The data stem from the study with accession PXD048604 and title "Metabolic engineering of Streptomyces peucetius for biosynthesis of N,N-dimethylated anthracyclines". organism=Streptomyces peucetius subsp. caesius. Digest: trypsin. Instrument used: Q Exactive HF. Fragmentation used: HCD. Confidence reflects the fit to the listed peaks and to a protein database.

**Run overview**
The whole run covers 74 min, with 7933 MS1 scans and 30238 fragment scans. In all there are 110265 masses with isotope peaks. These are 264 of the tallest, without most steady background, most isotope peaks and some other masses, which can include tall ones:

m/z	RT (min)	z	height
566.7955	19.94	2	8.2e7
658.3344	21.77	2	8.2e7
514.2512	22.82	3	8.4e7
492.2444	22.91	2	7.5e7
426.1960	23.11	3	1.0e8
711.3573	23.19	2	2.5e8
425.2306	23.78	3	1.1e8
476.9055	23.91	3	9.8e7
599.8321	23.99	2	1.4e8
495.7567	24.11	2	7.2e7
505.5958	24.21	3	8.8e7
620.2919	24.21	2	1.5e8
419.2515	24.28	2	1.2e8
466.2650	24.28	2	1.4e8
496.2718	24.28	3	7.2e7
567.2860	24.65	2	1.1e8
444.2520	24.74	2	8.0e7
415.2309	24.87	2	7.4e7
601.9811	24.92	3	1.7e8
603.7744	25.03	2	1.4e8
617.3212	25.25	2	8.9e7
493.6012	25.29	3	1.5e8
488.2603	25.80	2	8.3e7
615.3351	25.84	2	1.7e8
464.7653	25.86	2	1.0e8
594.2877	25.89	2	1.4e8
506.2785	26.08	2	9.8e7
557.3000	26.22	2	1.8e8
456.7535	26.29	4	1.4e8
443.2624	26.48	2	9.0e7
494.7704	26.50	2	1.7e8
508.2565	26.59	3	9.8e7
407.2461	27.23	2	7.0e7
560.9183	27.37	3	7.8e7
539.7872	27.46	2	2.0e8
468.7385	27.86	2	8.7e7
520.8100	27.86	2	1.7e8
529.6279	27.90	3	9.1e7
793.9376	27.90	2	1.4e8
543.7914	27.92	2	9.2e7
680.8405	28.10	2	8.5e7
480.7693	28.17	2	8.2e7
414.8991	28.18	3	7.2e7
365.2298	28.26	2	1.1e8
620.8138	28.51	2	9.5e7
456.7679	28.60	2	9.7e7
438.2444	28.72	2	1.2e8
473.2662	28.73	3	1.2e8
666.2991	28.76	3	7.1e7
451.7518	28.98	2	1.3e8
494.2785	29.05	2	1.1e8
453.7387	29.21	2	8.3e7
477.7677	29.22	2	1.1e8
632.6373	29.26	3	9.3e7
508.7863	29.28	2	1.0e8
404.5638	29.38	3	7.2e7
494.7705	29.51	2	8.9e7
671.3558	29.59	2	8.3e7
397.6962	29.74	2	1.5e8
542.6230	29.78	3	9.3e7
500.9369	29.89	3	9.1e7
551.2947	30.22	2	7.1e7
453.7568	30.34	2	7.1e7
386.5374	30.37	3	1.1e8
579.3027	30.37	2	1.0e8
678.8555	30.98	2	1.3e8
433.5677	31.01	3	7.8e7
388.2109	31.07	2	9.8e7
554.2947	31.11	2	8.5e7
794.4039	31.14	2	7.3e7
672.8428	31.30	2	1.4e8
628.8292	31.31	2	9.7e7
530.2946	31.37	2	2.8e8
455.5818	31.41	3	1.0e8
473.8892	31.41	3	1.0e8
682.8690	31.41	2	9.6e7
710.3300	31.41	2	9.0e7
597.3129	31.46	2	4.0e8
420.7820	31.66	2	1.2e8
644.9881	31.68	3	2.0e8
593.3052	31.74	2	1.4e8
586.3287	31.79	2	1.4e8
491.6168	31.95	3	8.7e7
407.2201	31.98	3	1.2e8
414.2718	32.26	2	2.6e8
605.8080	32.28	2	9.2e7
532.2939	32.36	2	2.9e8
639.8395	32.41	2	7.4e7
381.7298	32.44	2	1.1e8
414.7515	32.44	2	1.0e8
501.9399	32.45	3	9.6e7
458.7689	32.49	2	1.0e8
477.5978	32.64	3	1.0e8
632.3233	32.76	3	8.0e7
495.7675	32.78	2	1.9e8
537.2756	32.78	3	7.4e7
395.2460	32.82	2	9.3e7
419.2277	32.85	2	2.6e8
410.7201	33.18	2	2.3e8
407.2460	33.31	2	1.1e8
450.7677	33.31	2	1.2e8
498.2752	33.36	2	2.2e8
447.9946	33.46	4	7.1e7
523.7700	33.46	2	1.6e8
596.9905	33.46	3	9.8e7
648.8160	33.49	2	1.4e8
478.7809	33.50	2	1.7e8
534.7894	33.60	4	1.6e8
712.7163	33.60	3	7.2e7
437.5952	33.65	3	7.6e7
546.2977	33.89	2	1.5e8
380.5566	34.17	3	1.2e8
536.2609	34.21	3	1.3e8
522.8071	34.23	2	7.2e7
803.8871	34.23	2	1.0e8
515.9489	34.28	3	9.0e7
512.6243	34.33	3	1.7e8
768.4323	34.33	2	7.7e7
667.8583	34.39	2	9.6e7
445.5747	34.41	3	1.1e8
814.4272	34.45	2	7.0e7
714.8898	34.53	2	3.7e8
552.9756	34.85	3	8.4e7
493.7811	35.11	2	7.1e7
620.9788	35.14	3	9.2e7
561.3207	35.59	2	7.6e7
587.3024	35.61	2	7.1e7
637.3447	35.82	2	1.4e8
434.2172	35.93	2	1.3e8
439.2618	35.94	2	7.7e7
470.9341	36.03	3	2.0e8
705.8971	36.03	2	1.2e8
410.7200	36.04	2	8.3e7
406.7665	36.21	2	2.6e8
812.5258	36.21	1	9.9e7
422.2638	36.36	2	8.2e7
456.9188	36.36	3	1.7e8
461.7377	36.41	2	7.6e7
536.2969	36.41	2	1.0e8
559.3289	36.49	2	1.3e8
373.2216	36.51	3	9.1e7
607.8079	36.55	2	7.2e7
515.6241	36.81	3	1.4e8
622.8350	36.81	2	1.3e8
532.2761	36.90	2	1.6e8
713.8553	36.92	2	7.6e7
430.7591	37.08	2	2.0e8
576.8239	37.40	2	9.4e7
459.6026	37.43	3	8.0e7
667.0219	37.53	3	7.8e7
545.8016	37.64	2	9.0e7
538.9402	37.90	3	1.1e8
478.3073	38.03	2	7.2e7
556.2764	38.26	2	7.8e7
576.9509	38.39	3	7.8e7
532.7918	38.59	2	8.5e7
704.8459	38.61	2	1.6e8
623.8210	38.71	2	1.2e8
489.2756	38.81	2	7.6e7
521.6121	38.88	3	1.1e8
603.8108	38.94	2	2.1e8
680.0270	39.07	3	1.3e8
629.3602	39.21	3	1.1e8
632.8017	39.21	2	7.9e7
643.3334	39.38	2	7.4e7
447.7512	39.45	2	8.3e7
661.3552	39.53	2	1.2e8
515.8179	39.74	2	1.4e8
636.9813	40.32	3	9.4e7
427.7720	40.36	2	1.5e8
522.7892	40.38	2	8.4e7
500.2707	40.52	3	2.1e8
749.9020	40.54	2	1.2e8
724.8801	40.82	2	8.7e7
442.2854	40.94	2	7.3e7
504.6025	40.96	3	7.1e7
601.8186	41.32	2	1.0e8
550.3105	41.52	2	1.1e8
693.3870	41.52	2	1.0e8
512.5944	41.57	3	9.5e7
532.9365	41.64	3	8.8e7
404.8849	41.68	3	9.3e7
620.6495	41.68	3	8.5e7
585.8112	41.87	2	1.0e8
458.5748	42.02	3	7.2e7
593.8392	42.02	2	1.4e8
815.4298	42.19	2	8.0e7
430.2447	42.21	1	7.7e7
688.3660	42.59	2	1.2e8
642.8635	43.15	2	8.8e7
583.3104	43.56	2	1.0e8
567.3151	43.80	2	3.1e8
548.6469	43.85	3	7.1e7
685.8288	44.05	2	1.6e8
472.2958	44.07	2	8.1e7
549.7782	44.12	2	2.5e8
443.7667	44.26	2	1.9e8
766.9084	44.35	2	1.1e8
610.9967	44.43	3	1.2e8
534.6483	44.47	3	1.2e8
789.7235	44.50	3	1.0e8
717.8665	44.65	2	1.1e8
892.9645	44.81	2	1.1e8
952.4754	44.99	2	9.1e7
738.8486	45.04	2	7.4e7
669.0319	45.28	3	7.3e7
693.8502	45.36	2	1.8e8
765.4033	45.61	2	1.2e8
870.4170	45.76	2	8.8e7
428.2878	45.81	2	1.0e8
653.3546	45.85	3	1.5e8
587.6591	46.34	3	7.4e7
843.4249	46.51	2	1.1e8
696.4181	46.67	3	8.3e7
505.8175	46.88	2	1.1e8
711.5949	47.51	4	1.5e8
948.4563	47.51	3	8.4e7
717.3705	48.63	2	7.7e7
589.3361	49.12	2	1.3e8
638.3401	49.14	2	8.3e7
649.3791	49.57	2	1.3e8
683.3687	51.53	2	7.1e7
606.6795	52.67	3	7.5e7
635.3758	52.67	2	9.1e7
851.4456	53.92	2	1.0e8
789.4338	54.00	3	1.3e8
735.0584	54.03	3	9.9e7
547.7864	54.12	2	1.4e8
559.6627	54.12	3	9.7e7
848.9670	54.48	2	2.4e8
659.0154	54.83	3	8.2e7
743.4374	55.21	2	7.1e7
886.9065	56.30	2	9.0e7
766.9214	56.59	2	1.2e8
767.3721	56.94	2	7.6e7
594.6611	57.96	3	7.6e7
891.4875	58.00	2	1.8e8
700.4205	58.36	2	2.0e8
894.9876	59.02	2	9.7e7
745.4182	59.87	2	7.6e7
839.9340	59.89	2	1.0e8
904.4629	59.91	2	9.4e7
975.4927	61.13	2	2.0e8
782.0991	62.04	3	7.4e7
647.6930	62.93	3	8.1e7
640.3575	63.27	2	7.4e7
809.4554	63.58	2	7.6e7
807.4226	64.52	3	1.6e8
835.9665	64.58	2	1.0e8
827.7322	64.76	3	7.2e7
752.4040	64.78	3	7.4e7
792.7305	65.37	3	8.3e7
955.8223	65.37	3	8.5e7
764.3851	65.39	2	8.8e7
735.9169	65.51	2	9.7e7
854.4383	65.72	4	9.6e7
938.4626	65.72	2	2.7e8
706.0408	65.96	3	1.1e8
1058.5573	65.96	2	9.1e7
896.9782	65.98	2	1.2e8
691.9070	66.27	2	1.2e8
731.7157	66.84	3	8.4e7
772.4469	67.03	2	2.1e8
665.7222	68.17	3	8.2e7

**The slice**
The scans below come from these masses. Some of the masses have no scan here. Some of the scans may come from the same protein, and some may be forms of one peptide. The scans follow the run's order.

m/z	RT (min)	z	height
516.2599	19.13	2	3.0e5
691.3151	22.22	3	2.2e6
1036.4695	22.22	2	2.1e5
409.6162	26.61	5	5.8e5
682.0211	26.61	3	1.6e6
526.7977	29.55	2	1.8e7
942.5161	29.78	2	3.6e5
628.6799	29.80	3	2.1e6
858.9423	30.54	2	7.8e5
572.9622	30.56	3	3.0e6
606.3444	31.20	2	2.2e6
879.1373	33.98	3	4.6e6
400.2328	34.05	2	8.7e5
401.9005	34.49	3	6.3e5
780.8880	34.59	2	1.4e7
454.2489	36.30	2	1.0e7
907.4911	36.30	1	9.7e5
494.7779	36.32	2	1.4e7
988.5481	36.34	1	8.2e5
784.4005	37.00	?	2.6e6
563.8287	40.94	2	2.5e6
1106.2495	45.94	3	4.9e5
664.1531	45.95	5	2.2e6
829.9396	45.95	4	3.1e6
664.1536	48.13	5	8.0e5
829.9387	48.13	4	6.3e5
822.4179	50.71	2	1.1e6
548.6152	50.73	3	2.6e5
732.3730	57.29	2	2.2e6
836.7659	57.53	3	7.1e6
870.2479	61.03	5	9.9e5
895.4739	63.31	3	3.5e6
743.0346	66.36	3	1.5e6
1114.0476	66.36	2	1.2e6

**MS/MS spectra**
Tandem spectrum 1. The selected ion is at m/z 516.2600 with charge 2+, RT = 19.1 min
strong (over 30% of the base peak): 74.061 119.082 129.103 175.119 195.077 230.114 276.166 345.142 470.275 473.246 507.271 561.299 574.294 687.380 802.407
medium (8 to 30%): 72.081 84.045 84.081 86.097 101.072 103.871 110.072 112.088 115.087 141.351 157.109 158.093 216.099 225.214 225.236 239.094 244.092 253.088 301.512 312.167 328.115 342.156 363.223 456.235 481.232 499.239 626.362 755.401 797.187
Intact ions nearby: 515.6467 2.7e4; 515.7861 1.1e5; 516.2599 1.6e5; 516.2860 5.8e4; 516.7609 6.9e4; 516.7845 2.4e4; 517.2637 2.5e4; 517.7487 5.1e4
Candidates, best first: {"TQDITGSGPR": "near certain"}
Annotated peaks: 175.119: y1 | 473.246: y5 | 574.294: y6 | 687.380: y7 | 802.407: y8 | 230.114: b2 | 345.142: b3 | 157.109: y1-18 | 158.093: y1-17 | 312.167: y3-17 | 328.115: b3-17 | 74.061: a1 | 216.099: internal-QD-28 | 244.092: internal-QD | 84.045: imm Q-17 | 86.097: imm L/I | 101.072: imm Q | 112.088: imm R-17

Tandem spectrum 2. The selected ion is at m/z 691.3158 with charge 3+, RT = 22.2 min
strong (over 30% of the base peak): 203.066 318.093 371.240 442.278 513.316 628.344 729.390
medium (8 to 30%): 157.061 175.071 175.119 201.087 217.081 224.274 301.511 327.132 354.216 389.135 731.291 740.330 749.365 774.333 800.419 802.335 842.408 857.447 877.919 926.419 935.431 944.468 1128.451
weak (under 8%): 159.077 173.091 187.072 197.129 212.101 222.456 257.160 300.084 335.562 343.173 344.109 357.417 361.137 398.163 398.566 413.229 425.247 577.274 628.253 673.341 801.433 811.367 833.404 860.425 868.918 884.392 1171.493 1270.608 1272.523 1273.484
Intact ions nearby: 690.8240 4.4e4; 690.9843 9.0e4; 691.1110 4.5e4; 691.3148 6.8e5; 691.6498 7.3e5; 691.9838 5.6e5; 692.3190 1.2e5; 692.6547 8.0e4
Candidates, best first: {"SDDAGERAPGGDSGATDAAPVR": "near certain"}
Annotated peaks: 175.119: y1 | 371.240: y3 | 442.278: y4 | 513.316: y5 | 257.160: y5^2 | 628.344: y6 | 729.390: y7 | 800.419: y8 | 857.447: y9 | 944.468: y10 | 1270.608: y14 | 749.365: y16^2 | 842.408: y18^2 | 877.919: y19^2 | 935.431: y20^2 | 203.066: b2 | 318.093: b3 | 389.135: b4 | 731.291: b7 | 802.335: b8 | 1128.451: b12 | 1272.523: b14 | 354.216: y3-17 | 425.247: y4-17 | 833.404: y18-18^2 | 868.918: y19-18^2 | 926.419: y20-18^2 | 300.084: b3-18 | 628.253: b14-17^2 | 175.071: a2 | 361.137: a4 | 774.333: a8 | 159.077: internal-DA-28 | 173.091: internal-AT | 187.072: internal-DA | 197.129: internal-PV | 212.101: internal-PGG | 217.081: internal-TD | 327.132: internal-PGGD | 343.173: internal-GER

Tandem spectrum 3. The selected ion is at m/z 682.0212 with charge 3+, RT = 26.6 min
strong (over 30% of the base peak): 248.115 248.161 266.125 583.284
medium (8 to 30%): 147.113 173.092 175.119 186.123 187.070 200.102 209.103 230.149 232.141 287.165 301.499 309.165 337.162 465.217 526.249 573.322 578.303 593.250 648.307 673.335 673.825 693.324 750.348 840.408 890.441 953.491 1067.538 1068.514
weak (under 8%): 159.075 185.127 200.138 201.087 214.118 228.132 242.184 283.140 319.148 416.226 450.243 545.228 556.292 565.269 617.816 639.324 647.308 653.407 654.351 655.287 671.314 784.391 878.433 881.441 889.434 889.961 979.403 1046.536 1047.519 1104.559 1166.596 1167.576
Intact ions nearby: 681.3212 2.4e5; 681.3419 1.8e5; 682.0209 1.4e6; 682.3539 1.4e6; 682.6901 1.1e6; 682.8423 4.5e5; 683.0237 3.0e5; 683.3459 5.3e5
Candidates, best first: {"GAHAQLDGKVNIGKEYDTK": "near certain"}
Annotated peaks: 147.113: y1 | 248.161: y2 | 526.249: y4 | 655.287: y5 | 840.408: y7 | 953.491: y8 | 1067.538: y9 | 1166.596: y10 | 889.961: y16^2 | 266.125: b3 | 337.162: b4 | 465.217: b5 | 578.303: b6 | 693.324: b7 | 750.348: b8 | 878.433: b9 | 230.149: y2-18 | 173.092: y3-18^2 | 881.441: y16-17^2 | 248.115: b3-18 | 319.148: b4-18 | 890.441: b17-17^2 | 309.165: a4 | 186.123: internal-GK | 200.102: internal-AQ | 200.138: internal-NI-28 | 209.103: internal-AH | 214.118: internal-VN | 228.132: internal-NI | 450.243: internal-HAQL

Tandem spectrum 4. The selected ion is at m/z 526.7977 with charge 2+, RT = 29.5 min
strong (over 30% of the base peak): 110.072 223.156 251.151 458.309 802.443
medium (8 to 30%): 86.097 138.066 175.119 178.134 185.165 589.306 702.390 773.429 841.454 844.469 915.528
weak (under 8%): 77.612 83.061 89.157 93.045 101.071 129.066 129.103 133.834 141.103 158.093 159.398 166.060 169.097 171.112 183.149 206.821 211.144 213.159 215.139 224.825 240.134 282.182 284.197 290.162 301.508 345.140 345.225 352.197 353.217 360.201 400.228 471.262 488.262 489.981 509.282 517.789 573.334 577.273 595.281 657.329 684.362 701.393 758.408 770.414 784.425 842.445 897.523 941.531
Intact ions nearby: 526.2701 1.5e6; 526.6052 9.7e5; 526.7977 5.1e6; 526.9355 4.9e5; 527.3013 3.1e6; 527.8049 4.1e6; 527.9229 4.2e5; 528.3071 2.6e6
Candidates, best first: {"HLTQDLGIR": "near certain"}
Annotated peaks: 175.119: y1 | 345.225: y3 | 458.309: y4 | 573.334: y5 | 701.393: y6 | 802.443: y7 | 915.528: y8 | 251.151: b2 | 352.197: b3 | 595.281: b5 | 158.093: y1-17 | 684.362: y6-17 | 784.425: y7-18 | 897.523: y8-18 | 577.273: b5-18 | 223.156: a2 | 517.789: prec-18^2 | 171.112: internal-LG | 215.139: internal-LT | 345.140: internal-TQD | 86.097: imm L/I | 101.071: imm Q | 110.072: imm H
Probable second peptide in the scan: IVALEQPQR, 2+, precursor 527.31. Ions: 213.159: b2 | 284.197: b3 | 400.228: y3 | 657.329: y5 | 770.414: y6 | 841.454: y7

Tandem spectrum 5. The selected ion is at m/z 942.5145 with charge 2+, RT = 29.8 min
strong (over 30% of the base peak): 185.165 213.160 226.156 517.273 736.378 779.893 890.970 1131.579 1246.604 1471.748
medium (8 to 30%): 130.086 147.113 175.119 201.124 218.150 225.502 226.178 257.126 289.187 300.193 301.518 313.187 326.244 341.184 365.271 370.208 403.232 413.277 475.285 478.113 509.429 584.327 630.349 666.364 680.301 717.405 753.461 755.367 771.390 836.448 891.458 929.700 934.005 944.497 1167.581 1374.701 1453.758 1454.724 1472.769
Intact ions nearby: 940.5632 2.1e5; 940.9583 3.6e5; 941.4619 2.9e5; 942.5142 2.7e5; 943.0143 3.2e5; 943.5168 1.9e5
Candidates, best first: {"IVISPKN(+0.98)GATNASINNAAK": "near certain"}
Annotated peaks: 147.113: y1 | 218.150: y2 | 289.187: y3 | 403.232: y4 | 517.273: y5 | 630.349: y6 | 1131.579: y12 | 1246.604: y13 | 1374.701: y14 | 1471.748: y15 | 736.378: y15^2 | 779.893: y16^2 | 836.448: y17^2 | 213.160: b2 | 326.244: b3 | 413.277: b4 | 753.461: b7 | 584.327: b12^2 | 130.086: y1-17 | 201.124: y2-17 | 771.390: y8-17 | 1453.758: y15-18 | 1454.724: y15-17 | 185.165: a2 | 934.005: prec-17^2 | 226.156: internal-PK | 257.126: internal-NAA | 300.193: internal-VIS | 313.187: internal-SPK | 341.184: internal-PKN(+0.98)

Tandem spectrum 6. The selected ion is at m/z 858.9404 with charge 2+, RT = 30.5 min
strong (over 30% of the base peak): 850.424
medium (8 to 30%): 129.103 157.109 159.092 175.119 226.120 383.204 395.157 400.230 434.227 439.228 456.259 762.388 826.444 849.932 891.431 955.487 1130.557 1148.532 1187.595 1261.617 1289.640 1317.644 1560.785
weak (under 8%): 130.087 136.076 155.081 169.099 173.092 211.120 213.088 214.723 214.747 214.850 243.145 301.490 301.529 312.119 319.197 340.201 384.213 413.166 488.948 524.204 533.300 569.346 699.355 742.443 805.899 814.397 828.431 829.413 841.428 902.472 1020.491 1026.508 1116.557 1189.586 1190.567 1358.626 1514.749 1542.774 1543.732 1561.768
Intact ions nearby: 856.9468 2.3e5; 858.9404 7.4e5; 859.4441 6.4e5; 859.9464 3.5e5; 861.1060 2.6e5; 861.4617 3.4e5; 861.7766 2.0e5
Candidates, best first: {"RAVELGAQEAYEPGAR": "very likely", "RAVELGAEQAYEPGAR": "long shot"}
Annotated peaks for the leading candidate: 175.119: y1 | 400.230: y4 | 1020.491: y9 | 1148.532: y11 | 1261.617: y12 | 1560.785: y15 | 456.259: b4 | 569.346: b5 | 1317.644: b12 | 1542.774: b15 | 157.109: y1-18 | 383.204: y4-17 | 1543.732: y15-17 | 211.120: b2-17 | 439.228: b4-17 | 849.932: prec-18^2 | 850.424: prec-17^2 | 155.081: internal-PG | 226.120: internal-PGA | 136.076: imm Y

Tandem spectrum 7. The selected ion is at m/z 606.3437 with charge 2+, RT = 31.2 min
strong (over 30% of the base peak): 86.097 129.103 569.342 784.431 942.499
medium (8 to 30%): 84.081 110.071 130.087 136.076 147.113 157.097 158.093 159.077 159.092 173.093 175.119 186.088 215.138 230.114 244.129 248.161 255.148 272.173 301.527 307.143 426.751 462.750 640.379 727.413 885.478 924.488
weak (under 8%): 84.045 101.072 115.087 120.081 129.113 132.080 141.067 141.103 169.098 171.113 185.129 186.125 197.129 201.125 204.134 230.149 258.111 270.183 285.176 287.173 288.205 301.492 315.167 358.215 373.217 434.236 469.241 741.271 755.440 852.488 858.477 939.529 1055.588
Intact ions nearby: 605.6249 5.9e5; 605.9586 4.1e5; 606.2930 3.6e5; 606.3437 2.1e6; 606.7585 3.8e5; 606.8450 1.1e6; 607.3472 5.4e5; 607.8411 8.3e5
Candidates, best first: {"GVIGTGSAPVTPR": "near certain"}
Annotated peaks: 175.119: y1 | 272.173: y2 | 373.217: y3 | 569.342: y5 | 640.379: y6 | 727.413: y7 | 784.431: y8 | 885.478: y9 | 942.499: y10 | 1055.588: y11 | 157.097: b2 | 270.183: b3 | 158.093: y1-17 | 255.148: y2-17 | 434.236: y9-18^2 | 924.488: y10-18 | 462.750: y10-18^2 | 129.103: a2 | 141.067: internal-GT-18 | 141.103: internal-AP-28 | 159.077: internal-GT | 169.098: internal-AP | 171.113: internal-IG | 197.129: internal-PV | 201.125: internal-VT | 86.097: imm L/I | 129.113: imm R

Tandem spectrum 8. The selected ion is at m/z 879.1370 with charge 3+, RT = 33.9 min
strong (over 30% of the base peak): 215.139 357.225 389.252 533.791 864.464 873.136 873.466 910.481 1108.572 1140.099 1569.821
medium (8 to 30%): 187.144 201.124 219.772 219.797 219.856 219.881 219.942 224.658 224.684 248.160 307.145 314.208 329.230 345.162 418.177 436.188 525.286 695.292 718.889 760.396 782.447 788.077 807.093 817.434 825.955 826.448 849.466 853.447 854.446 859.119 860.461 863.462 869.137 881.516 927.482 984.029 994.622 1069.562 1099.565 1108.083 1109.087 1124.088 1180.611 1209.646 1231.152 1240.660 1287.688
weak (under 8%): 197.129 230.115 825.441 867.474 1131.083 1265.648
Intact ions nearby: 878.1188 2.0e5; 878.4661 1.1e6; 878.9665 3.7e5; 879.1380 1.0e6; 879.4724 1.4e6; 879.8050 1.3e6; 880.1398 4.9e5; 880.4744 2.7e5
Candidates, best first: {"SLRPGGTLVISGATSGDRPSHAELTR": "likely", "SLRPGGTIVISGATSGDRPSHAELTR": "long shot"}
Annotated peaks for the leading candidate: 389.252: y3 | 910.481: y8 | 533.791: y9^2 | 927.482: y18^2 | 984.029: y19^2 | 1140.099: y23^2 | 760.396: y23^3 | 201.124: b2 | 357.225: b3 | 782.447: b8 | 881.516: b9 | 994.622: b10 | 1569.821: b17 | 863.462: b18^2 | 1124.088: b23^2 | 1180.611: b24^2 | 1231.152: b25^2 | 525.286: y9-17^2 | 1131.083: y23-18^2 | 1209.646: y24-17^2 | 718.889: b16-18^2 | 854.446: b18-18^2 | 329.230: a3 | 873.136: prec-18^3 | 873.466: prec-17^3 | 187.144: internal-TL-28 | 197.129: internal-TL-18 | 215.139: internal-TL | 230.115: internal-GAT | 314.208: internal-TLV

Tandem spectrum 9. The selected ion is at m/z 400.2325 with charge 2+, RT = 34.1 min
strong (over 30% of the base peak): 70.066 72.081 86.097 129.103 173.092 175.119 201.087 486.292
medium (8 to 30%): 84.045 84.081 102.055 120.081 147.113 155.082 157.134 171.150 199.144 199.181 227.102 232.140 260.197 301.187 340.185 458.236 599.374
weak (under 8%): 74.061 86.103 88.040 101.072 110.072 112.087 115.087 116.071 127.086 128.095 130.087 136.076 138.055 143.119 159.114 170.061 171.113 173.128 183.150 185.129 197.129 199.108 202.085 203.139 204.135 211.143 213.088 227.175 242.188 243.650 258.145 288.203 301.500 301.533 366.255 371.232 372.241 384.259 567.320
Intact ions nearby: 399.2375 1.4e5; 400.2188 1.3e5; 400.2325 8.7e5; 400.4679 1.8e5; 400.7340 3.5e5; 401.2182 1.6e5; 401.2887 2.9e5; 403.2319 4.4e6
Candidates, best first: {"AELPELK": "very likely"}
Annotated peaks: 147.113: y1 | 260.197: y2 | 486.292: y4 | 243.650: y4^2 | 599.374: y5 | 201.087: b2 | 129.103: y1-18 | 130.087: y1-17 | 242.188: y2-18 | 371.232: y3-18 | 173.092: a2 | 183.150: internal-LP-28 | 199.108: internal-PE-28 | 211.143: internal-LP | 227.102: internal-PE | 340.185: internal-ELP | 70.066: imm P | 84.045: imm E-18 | 84.081: imm K-17 | 86.097: imm L/I | 102.055: imm E

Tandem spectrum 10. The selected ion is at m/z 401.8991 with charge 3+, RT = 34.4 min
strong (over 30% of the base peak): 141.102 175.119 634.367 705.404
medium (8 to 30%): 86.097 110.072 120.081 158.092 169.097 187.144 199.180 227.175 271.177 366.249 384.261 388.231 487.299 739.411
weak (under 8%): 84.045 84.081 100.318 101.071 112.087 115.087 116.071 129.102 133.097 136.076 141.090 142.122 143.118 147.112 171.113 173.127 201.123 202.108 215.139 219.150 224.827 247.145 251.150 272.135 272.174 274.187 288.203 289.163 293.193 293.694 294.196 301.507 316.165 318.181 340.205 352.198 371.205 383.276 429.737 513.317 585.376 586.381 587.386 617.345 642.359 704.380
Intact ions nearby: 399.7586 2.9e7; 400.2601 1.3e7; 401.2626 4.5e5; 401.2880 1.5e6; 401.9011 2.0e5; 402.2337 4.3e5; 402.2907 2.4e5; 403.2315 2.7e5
Candidates, best first: {"ITLHPEGLAPR": "toss-up", "LTLHPEGLAPR": "toss-up"}
Annotated peaks for the leading candidate: 175.119: y1 | 272.174: y2 | 513.317: y5 | 642.359: y6 | 739.411: y7 | 215.139: b2 | 158.092: y1-17 | 429.737: y8-18^2 | 187.144: a2 | 352.198: internal-TLH | 84.045: imm E-18 | 86.097: imm L/I | 110.072: imm H | 112.087: imm R-17

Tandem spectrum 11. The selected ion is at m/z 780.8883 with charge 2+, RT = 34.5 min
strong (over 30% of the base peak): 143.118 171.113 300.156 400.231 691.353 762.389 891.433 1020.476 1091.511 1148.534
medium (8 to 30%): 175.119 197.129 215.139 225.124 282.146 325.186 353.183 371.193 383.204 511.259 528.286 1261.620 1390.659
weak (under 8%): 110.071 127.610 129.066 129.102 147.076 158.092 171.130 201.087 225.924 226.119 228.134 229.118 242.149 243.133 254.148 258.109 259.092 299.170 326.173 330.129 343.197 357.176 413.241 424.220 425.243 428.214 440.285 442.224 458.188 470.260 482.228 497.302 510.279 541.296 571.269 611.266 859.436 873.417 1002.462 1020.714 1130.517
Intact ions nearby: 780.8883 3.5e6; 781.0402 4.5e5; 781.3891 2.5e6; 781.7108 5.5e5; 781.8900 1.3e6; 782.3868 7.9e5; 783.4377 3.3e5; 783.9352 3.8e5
Relative to scan 6, the neutral mass is about 156.10 Da lighter. Recurring here: that scan's y1, y4, y9, y11 and y12. Shifted by that mass: scan 6's b4 to 300.156 (b3 here), b5 to 413.241 (b4 here).
Candidates, best first: {"AVELGAQEAYEPGAR": "toss-up", "AVELGAEQAYEPGAR": "toss-up"}
Annotated peaks for the leading candidate: 175.119: y1 | 400.231: y4 | 1020.476: y9 | 1091.511: y10 | 1148.534: y11 | 1261.620: y12 | 1390.659: y13 | 171.113: b2 | 300.156: b3 | 413.241: b4 | 470.260: b5 | 541.296: b6 | 158.092: y1-17 | 383.204: y4-17 | 511.259: y5-18 | 1002.462: y9-18 | 1130.517: y11-18 | 282.146: b3-18 | 143.118: a2 | 129.066: internal-GA | 201.087: internal-EA | 215.139: internal-EL-28 | 225.124: internal-EL-18 | 226.119: internal-PGA | 229.118: internal-VE | 242.149: internal-LGA | 243.133: internal-EL | 258.109: internal-QE | 371.193: internal-ELGA

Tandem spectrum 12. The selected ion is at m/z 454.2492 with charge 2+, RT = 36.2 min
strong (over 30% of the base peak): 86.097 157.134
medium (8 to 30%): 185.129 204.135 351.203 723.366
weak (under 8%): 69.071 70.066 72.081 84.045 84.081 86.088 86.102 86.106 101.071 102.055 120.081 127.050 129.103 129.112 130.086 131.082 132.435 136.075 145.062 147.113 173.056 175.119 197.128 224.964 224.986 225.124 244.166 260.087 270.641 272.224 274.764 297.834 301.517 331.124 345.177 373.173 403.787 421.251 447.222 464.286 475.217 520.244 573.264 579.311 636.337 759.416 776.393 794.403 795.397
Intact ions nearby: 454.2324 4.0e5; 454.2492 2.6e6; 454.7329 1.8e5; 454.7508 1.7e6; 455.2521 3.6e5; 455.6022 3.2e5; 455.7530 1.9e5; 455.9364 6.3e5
Candidates, best first: {"IASGDLFGK": "near certain"}
Annotated peaks: 147.113: y1 | 204.135: y2 | 351.203: y3 | 464.286: y4 | 579.311: y5 | 636.337: y6 | 723.366: y7 | 794.403: y8 | 185.129: b2 | 129.103: y1-18 | 130.086: y1-17 | 776.393: y8-18 | 157.134: a2 | 244.166: a3 | 127.050: internal-SG-18 | 145.062: internal-SG | 173.056: internal-GD | 260.087: internal-SGD | 331.124: internal-ASGD | 373.173: internal-SGDL | 84.081: imm K-17 | 86.097: imm L/I | 120.081: imm F

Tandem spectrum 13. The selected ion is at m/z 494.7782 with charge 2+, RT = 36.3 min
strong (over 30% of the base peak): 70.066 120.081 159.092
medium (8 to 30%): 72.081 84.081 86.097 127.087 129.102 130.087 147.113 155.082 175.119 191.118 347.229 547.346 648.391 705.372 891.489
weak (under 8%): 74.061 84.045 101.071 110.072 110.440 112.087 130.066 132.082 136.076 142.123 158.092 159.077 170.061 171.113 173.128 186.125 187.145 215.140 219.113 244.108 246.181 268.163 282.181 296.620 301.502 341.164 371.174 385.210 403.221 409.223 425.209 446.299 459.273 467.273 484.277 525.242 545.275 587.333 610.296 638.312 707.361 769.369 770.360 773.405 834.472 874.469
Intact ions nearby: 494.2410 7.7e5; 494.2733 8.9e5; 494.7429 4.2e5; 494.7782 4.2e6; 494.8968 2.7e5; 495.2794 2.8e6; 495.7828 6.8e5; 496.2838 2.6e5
Candidates, best first: {"PGWTTVTVK": "near certain"}
Annotated peaks: 147.113: y1 | 246.181: y2 | 347.229: y3 | 446.299: y4 | 547.346: y5 | 648.391: y6 | 834.472: y7 | 891.489: y8 | 155.082: b2 | 341.164: b3 | 129.102: y1-18 | 130.087: y1-17 | 215.140: y4-17^2 | 409.223: y7-17^2 | 874.469: y8-17 | 525.242: b5-18 | 127.087: a2 | 244.108: internal-GW | 403.221: internal-TTVT | 70.066: imm P | 72.081: imm V | 74.061: imm T | 84.081: imm K-17 | 159.092: imm W

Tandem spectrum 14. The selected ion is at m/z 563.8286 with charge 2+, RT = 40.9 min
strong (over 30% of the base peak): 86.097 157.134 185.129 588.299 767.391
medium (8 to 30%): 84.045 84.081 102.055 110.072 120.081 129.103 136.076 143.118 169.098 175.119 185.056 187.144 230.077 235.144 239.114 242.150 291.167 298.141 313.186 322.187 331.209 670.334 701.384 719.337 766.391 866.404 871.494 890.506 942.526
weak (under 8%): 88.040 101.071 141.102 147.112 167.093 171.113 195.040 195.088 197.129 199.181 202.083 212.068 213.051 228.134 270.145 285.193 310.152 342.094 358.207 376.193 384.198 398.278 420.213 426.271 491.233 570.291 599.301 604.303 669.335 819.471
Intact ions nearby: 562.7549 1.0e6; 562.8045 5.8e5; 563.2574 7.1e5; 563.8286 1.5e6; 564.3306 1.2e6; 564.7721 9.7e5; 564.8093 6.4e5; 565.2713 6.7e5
Candidates, best first: {"AIAGLLPAESGK": "near certain"}
Annotated peaks: 147.112: y1 | 291.167: y3 | 420.213: y4 | 588.299: y6 | 701.384: y7 | 871.494: y9 | 942.526: y10 | 185.129: b2 | 313.186: b4 | 426.271: b5 | 129.103: y1-18 | 570.291: y6-18 | 157.134: a2 | 285.193: a4 | 398.278: a5 | 141.102: internal-PA-28 | 143.118: internal-GL-28 | 169.098: internal-PA | 171.113: internal-GL | 242.150: internal-IAG | 298.141: internal-PAE | 84.045: imm E-18 | 84.081: imm K-17 | 86.097: imm L/I | 102.055: imm E

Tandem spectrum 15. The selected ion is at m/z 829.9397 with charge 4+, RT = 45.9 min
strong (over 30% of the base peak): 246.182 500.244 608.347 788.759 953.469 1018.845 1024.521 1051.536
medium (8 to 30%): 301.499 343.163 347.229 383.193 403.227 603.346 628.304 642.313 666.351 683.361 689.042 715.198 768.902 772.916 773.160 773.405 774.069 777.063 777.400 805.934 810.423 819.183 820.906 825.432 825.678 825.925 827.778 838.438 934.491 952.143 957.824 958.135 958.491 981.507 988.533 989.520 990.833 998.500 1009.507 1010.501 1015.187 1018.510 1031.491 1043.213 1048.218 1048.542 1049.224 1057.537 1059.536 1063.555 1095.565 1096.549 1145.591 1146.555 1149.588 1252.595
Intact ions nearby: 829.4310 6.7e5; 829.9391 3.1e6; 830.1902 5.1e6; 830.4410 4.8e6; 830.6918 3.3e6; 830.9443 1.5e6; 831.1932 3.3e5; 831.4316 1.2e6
Candidates, best first: {"IDRDQPLN(+0.98)GLELGERPAPEARPGWTTVTVK": "very likely"}
Annotated peaks: 246.182: y2 | 347.229: y3 | 988.533: y9 | 608.347: y11^2 | 689.042: y19^3 | 788.759: y22^3 | 500.244: b4 | 628.304: b5 | 838.438: b7 | 953.469: b8 | 1010.501: b9 | 1252.595: b11 | 683.361: b12^2 | 1051.536: b19^2 | 777.063: b21^3 | 957.824: b26^3 | 990.833: b27^3 | 1024.521: b28^3 | 1057.537: b29^3 | 1145.591: y21-17^2 | 825.432: prec-18^4 | 825.678: prec-17^4 | 383.193: internal-PLN(+0.98)G | 777.400: b21^3 M+1 | 825.925: prec-17^4 M+1

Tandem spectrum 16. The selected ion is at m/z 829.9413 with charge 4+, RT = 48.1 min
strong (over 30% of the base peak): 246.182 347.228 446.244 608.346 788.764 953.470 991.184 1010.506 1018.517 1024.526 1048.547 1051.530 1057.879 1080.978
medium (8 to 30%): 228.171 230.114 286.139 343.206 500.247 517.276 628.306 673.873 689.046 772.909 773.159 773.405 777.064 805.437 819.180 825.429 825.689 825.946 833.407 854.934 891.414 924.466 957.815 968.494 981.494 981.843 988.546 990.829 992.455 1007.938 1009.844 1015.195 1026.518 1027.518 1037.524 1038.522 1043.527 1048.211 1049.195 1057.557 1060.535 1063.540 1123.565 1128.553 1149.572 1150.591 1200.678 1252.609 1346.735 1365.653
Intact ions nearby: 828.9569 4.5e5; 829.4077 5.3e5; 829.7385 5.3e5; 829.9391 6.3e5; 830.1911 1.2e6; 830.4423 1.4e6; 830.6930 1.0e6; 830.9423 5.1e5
Same precursor as scan 15, but 2 min later. Recurring here: scan 15's b28^3, b29^3, y2, y3, y9, y11^2, y19^3 and y22^3.
Candidates, best first: {"IDRDQPLN(+0.98)GLELGERPAPEARPGWTTVTVK": "very likely"}
Annotated peaks: 246.182: y2 | 347.228: y3 | 446.244: y8^2 | 988.546: y9 | 608.346: y11^2 | 805.437: y15^2 | 689.046: y19^3 | 788.764: y22^3 | 772.909: y28^4 | 500.247: b4 | 628.306: b5 | 953.470: b8 | 1010.506: b9 | 1123.565: b10 | 1252.609: b11 | 1051.530: b19^2 | 777.064: b21^3 | 957.815: b26^3 | 990.829: b27^3 | 1024.526: b28^3 | 1057.557: b29^3 | 228.171: y2-18 | 825.429: prec-18^4 | 825.689: prec-17^4 | 286.139: internal-LN(+0.98)G | 773.159: y28^4 M+1 | 773.405: y28^4 M+2 | 825.946: prec-17^4 M+1

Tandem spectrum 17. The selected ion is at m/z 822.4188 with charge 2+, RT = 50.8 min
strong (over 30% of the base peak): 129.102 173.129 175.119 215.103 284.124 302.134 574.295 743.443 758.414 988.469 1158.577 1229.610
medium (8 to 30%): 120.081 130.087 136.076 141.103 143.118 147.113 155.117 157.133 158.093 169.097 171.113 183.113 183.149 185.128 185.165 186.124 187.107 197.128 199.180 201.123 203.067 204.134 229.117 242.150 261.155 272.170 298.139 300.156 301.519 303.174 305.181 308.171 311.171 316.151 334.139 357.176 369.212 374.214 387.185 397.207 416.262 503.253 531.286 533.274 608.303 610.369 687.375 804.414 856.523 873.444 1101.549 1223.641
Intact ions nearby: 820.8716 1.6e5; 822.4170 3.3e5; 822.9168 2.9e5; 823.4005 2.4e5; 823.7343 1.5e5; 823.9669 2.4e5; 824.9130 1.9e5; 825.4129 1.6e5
Candidates, best first: {"VDSIAGLDDAIAEAQR": "near certain"}
Annotated peaks: 175.119: y1 | 303.174: y2 | 374.214: y3 | 503.253: y4 | 574.295: y5 | 687.375: y6 | 758.414: y7 | 873.444: y8 | 988.469: y9 | 1101.549: y10 | 1158.577: y11 | 1229.610: y12 | 215.103: b2 | 302.134: b3 | 158.093: y1-17 | 284.124: b3-18 | 397.207: b4-18 | 187.107: a2 | 143.118: internal-GL-28 | 157.133: internal-IA-28 | 171.113: internal-GL | 173.129: internal-SI-28 | 183.113: internal-SI-18 | 185.128: internal-IA | 201.123: internal-SI | 203.067: internal-DS | 229.117: internal-LD | 242.150: internal-IAG | 298.139: internal-DSI-18 | 300.156: internal-DAI | 316.151: internal-DSI | 357.176: internal-AGLD | 387.185: internal-DSIA

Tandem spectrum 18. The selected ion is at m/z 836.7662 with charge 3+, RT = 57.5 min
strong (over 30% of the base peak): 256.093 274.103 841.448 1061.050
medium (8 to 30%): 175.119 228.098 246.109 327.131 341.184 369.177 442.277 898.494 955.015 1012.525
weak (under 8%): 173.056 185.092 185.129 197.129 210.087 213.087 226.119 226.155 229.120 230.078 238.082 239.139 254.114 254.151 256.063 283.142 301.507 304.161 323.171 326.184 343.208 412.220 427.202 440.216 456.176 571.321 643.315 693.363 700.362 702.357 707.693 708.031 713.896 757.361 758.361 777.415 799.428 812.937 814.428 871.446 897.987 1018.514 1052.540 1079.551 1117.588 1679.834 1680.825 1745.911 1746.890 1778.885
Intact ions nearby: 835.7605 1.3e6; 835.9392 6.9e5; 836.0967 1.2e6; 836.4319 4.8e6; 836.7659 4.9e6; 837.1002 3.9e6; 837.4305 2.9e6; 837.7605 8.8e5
Candidates, best first: {"DGTLPDNIGAQLREEVVEEVPAR picked at isotope +1": "near certain"}
Annotated peaks: 175.119: y1 | 343.208: y3 | 442.277: y4 | 571.321: y5 | 700.362: y6 | 799.428: y7 | 898.494: y8 | 777.415: y13^2 | 812.937: y14^2 | 841.448: y15^2 | 897.987: y16^2 | 955.015: y17^2 | 1012.525: y18^2 | 1061.050: y19^2 | 1117.588: y20^2 | 173.056: b2 | 274.103: b3 | 326.184: y3-17 | 1052.540: y19-17^2 | 256.093: b3-18 | 369.177: b4-18 | 246.109: a3 | 185.092: internal-PD-28 | 197.129: internal-VP | 213.087: internal-PD | 229.120: internal-EV | 230.078: internal-DN | 327.131: internal-PDN | 440.216: internal-LPDN

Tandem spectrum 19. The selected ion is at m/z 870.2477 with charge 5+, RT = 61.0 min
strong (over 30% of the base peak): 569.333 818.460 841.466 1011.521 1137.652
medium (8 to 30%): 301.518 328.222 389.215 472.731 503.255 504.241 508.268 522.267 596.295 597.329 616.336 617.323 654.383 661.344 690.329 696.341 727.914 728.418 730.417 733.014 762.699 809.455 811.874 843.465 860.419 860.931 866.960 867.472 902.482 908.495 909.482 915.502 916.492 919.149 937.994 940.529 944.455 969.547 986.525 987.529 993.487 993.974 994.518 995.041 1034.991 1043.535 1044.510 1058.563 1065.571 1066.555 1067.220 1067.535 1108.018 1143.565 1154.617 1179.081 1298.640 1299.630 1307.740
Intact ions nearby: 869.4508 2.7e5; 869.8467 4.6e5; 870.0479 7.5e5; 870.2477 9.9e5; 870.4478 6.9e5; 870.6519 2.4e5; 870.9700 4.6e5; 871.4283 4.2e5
Candidates, best first: {"LATHHTPDAVFTNSDHLQTQAALAADYFGLPAKPWQAALR picked at isotope +3": "very likely"}
Annotated peaks: 841.466: y7 | 969.547: y8 | 1137.652: y10 | 569.333: y10^2 | 1307.740: y12 | 654.383: y12^2 | 727.914: y13^2 | 809.455: y14^2 | 866.960: y15^2 | 902.482: y16^2 | 937.994: y17^2 | 1065.571: y20^2 | 867.472: y24^3 | 661.344: b6 | 944.455: b9 | 472.731: b9^2 | 1043.535: b10 | 522.267: b10^2 | 993.487: b18^2 | 696.341: b19^3 | 1108.018: b20^2 | 1143.565: b21^2 | 762.699: b21^3 | 1179.081: b22^2 | 1034.991: b19-18^2 | 728.418: y13^2 M+1

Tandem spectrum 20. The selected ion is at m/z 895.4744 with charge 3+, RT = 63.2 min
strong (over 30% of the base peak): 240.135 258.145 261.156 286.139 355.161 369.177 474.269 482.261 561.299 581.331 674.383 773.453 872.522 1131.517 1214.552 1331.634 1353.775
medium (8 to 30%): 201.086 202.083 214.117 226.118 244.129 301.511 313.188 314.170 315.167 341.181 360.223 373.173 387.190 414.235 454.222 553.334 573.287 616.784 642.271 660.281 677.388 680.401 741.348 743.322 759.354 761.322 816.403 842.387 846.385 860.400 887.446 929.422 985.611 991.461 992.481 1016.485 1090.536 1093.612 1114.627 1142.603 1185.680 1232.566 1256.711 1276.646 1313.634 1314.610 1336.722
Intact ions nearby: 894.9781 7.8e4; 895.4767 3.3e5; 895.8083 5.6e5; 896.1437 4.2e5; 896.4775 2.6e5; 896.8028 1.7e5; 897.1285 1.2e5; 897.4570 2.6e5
Candidates, best first: {"(+42.01)-SGVSVTKDAEDTVPAAELVVLSNVNK": "near certain"}
Annotated peaks: 261.156: y2 | 360.223: y3 | 474.269: y4 | 561.299: y5 | 674.383: y6 | 773.453: y7 | 872.522: y8 | 985.611: y9 | 1185.680: y11 | 1256.711: y12 | 1353.775: y13 | 677.388: y13^2 | 286.139: b3 | 373.173: b4 | 573.287: b6 | 816.403: b8 | 887.446: b9 | 1016.485: b10 | 1131.517: b11 | 1232.566: b12 | 616.784: b12^2 | 1331.634: b13 | 244.129: y2-17 | 355.161: b4-18 | 454.222: b5-18 | 1214.552: b12-18 | 1313.634: b13-18 | 1314.610: b13-17 | 741.348: b15-18^2 | 258.145: a3 | 201.086: internal-AE | 202.083: internal-SN | 214.117: internal-NV | 240.135: internal-PAA | 314.170: internal-AEL | 315.167: internal-KDA | 369.177: internal-PAAE | 414.235: internal-VLSN | 482.261: internal-PAAEL | 581.331: internal-PAAELV

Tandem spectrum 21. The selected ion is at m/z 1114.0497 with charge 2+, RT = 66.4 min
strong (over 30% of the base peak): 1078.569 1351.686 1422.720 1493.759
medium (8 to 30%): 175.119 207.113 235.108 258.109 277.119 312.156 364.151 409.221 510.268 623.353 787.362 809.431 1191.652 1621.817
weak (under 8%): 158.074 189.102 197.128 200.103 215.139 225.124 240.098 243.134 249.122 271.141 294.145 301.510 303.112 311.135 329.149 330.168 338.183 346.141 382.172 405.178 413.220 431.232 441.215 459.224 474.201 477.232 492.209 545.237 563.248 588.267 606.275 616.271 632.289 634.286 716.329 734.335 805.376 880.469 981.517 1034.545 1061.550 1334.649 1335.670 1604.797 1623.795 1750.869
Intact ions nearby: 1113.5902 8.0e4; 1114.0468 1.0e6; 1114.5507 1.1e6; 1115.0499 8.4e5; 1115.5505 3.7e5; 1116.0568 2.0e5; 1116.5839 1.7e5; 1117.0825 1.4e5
Candidates, best first: {"ELSFEQAAC(+57.02)LPTAWLTAYR": "near certain"}
Annotated peaks: 175.119: y1 | 338.183: y2 | 409.221: y3 | 510.268: y4 | 623.353: y5 | 809.431: y6 | 880.469: y7 | 981.517: y8 | 1078.569: y9 | 1191.652: y10 | 1351.686: y11 | 1422.720: y12 | 1493.759: y13 | 1621.817: y14 | 1750.869: y15 | 243.134: b2 | 330.168: b3 | 477.232: b4 | 606.275: b5 | 734.335: b6 | 805.376: b7 | 1061.550: y9-17 | 1334.649: y11-17 | 1604.797: y14-17 | 225.124: b2-18 | 312.156: b3-18 | 459.224: b4-18 | 588.267: b5-18 | 716.329: b6-18 | 787.362: b7-18 | 215.139: a2 | 200.103: internal-QA | 207.113: internal-SF-28 | 235.108: internal-SF | 240.098: internal-EQ-18 | 249.122: internal-FE-28 | 258.109: internal-EQ | 271.141: internal-QAA | 277.119: internal-FE | 303.112: internal-AAC(+57.02) | 346.141: internal-SFE-18 | 364.151: internal-SFE | 405.178: internal-FEQ | 492.209: internal-SFEQ

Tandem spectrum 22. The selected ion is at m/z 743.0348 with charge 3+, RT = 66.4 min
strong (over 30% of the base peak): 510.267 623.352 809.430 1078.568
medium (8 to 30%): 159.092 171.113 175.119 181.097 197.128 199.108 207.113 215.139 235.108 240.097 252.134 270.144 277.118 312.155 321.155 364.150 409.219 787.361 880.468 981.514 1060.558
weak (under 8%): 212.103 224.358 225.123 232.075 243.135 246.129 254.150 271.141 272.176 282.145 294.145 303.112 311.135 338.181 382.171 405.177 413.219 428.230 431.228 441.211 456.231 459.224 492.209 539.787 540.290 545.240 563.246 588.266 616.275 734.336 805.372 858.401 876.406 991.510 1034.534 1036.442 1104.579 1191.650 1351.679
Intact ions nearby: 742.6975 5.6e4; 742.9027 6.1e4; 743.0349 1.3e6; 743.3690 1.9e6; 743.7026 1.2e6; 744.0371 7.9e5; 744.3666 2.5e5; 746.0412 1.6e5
The same neutral mass as scan 21, at another charge and at about the same time. The peaks in common include scan 21's y4, y5, y6, y7, y8, y9, y10 and y11.
Candidates, best first: {"ELSFEQAAC(+57.02)LPTAWLTAYR": "near certain"}
Annotated peaks: 175.119: y1 | 338.181: y2 | 409.219: y3 | 510.267: y4 | 623.352: y5 | 809.430: y6 | 880.468: y7 | 981.514: y8 | 1078.568: y9 | 539.787: y9^2 | 1191.650: y10 | 1351.679: y11 | 243.135: b2 | 734.336: b6 | 805.372: b7 | 876.406: b8 | 1036.442: b9 | 321.155: y2-17 | 1060.558: y9-18 | 225.123: b2-18 | 312.155: b3-18 | 459.224: b4-18 | 588.266: b5-18 | 787.361: b7-18 | 858.401: b8-18 | 215.139: a2 | 171.113: internal-PT-28 | 181.097: internal-PT-18 | 199.108: internal-PT | 207.113: internal-SF-28 | 232.075: internal-AC(+57.02) | 235.108: internal-SF | 252.134: internal-PTA-18 | 270.144: internal-PTA | 271.141: internal-QAA | 277.118: internal-FE | 303.112: internal-AAC(+57.02) | 364.150: internal-SFE | 405.177: internal-FEQ | 492.209: internal-SFEQ | 159.092: imm W | 540.290: y9^2 M+1

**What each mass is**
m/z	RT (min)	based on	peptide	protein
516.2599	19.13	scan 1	TQDITGSGPR	-
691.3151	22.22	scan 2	SDDAGERAPGGDSGATDAAPVR	-
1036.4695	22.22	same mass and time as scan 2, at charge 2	SDDAGERAPGGDSGATDAAPVR	-
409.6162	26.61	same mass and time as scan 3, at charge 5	GAHAQLDGKVNIGKEYDTK	-
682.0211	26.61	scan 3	GAHAQLDGKVNIGKEYDTK	-
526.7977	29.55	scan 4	HLTQDLGIR	-
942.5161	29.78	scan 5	IVISPKN(+0.98)GATNASINNAAK	-
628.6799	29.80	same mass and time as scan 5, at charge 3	IVISPKN(+0.98)GATNASINNAAK	-
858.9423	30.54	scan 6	RAVELGAQEAYEPGAR	Zinc-binding dehydrogenase (A0ABY6IEG9)
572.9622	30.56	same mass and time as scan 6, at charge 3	RAVELGAQEAYEPGAR	Zinc-binding dehydrogenase (A0ABY6IEG9)
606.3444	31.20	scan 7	GVIGTGSAPVTPR	-
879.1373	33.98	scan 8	SLRPGGTLVISGATSGDRPSHAELTR (I or L uncertain)	Zinc-binding dehydrogenase (A0ABY6IEG9)
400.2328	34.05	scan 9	AELPELK	-
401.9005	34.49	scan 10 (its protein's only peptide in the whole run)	ITLHPEGLAPR (I or L uncertain)	Helix-turn-helix transcriptional regulator (A0ABY6IFK7) (rests on one peptide)
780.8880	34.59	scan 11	AVELGAQEAYEPGAR (uncertain)	Zinc-binding dehydrogenase (A0ABY6IEG9), if the peptide is right
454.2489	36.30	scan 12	IASGDLFGK	Zinc-binding dehydrogenase (A0ABY6IEG9)
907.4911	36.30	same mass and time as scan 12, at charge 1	IASGDLFGK	Zinc-binding dehydrogenase (A0ABY6IEG9)
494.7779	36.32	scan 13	PGWTTVTVK	Zinc-binding dehydrogenase (A0ABY6IEG9)
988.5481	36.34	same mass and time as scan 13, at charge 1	PGWTTVTVK	Zinc-binding dehydrogenase (A0ABY6IEG9)
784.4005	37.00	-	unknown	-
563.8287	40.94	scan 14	AIAGLLPAESGK	-
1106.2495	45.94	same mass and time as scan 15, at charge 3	IDRDQPLN(+0.98)GLELGERPAPEARPGWTTVTVK	Zinc-binding dehydrogenase (A0ABY6IEG9)
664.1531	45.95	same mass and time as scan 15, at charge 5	IDRDQPLN(+0.98)GLELGERPAPEARPGWTTVTVK	Zinc-binding dehydrogenase (A0ABY6IEG9)
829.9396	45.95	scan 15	IDRDQPLN(+0.98)GLELGERPAPEARPGWTTVTVK	Zinc-binding dehydrogenase (A0ABY6IEG9)
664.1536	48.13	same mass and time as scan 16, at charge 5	IDRDQPLN(+0.98)GLELGERPAPEARPGWTTVTVK	Zinc-binding dehydrogenase (A0ABY6IEG9)
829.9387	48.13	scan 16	IDRDQPLN(+0.98)GLELGERPAPEARPGWTTVTVK	Zinc-binding dehydrogenase (A0ABY6IEG9)
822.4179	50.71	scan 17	VDSIAGLDDAIAEAQR	-
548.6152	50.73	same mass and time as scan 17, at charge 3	VDSIAGLDDAIAEAQR	-
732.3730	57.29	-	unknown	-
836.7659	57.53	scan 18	DGTLPDNIGAQLREEVVEEVPAR picked at isotope +1	-
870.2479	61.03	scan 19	LATHHTPDAVFTNSDHLQTQAALAADYFGLPAKPWQAALR picked at isotope +3	-
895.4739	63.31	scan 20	(+42.01)-SGVSVTKDAEDTVPAAELVVLSNVNK	-
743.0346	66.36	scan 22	ELSFEQAAC(+57.02)LPTAWLTAYR	Zinc-binding dehydrogenase (A0ABY6IEG9)
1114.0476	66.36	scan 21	ELSFEQAAC(+57.02)LPTAWLTAYR	Zinc-binding dehydrogenase (A0ABY6IEG9)

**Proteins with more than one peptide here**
- Scans 6, 8, 12, 13, 15, 16, 21 and 22: 6 peptides of Zinc-binding dehydrogenase (OGH68_24640, A0ABY6IEG9). These scans cover residues 9-38, 125-143, 193-208, 231-256 and 307-315 of its 321 residues. Scan 11 may belong here too.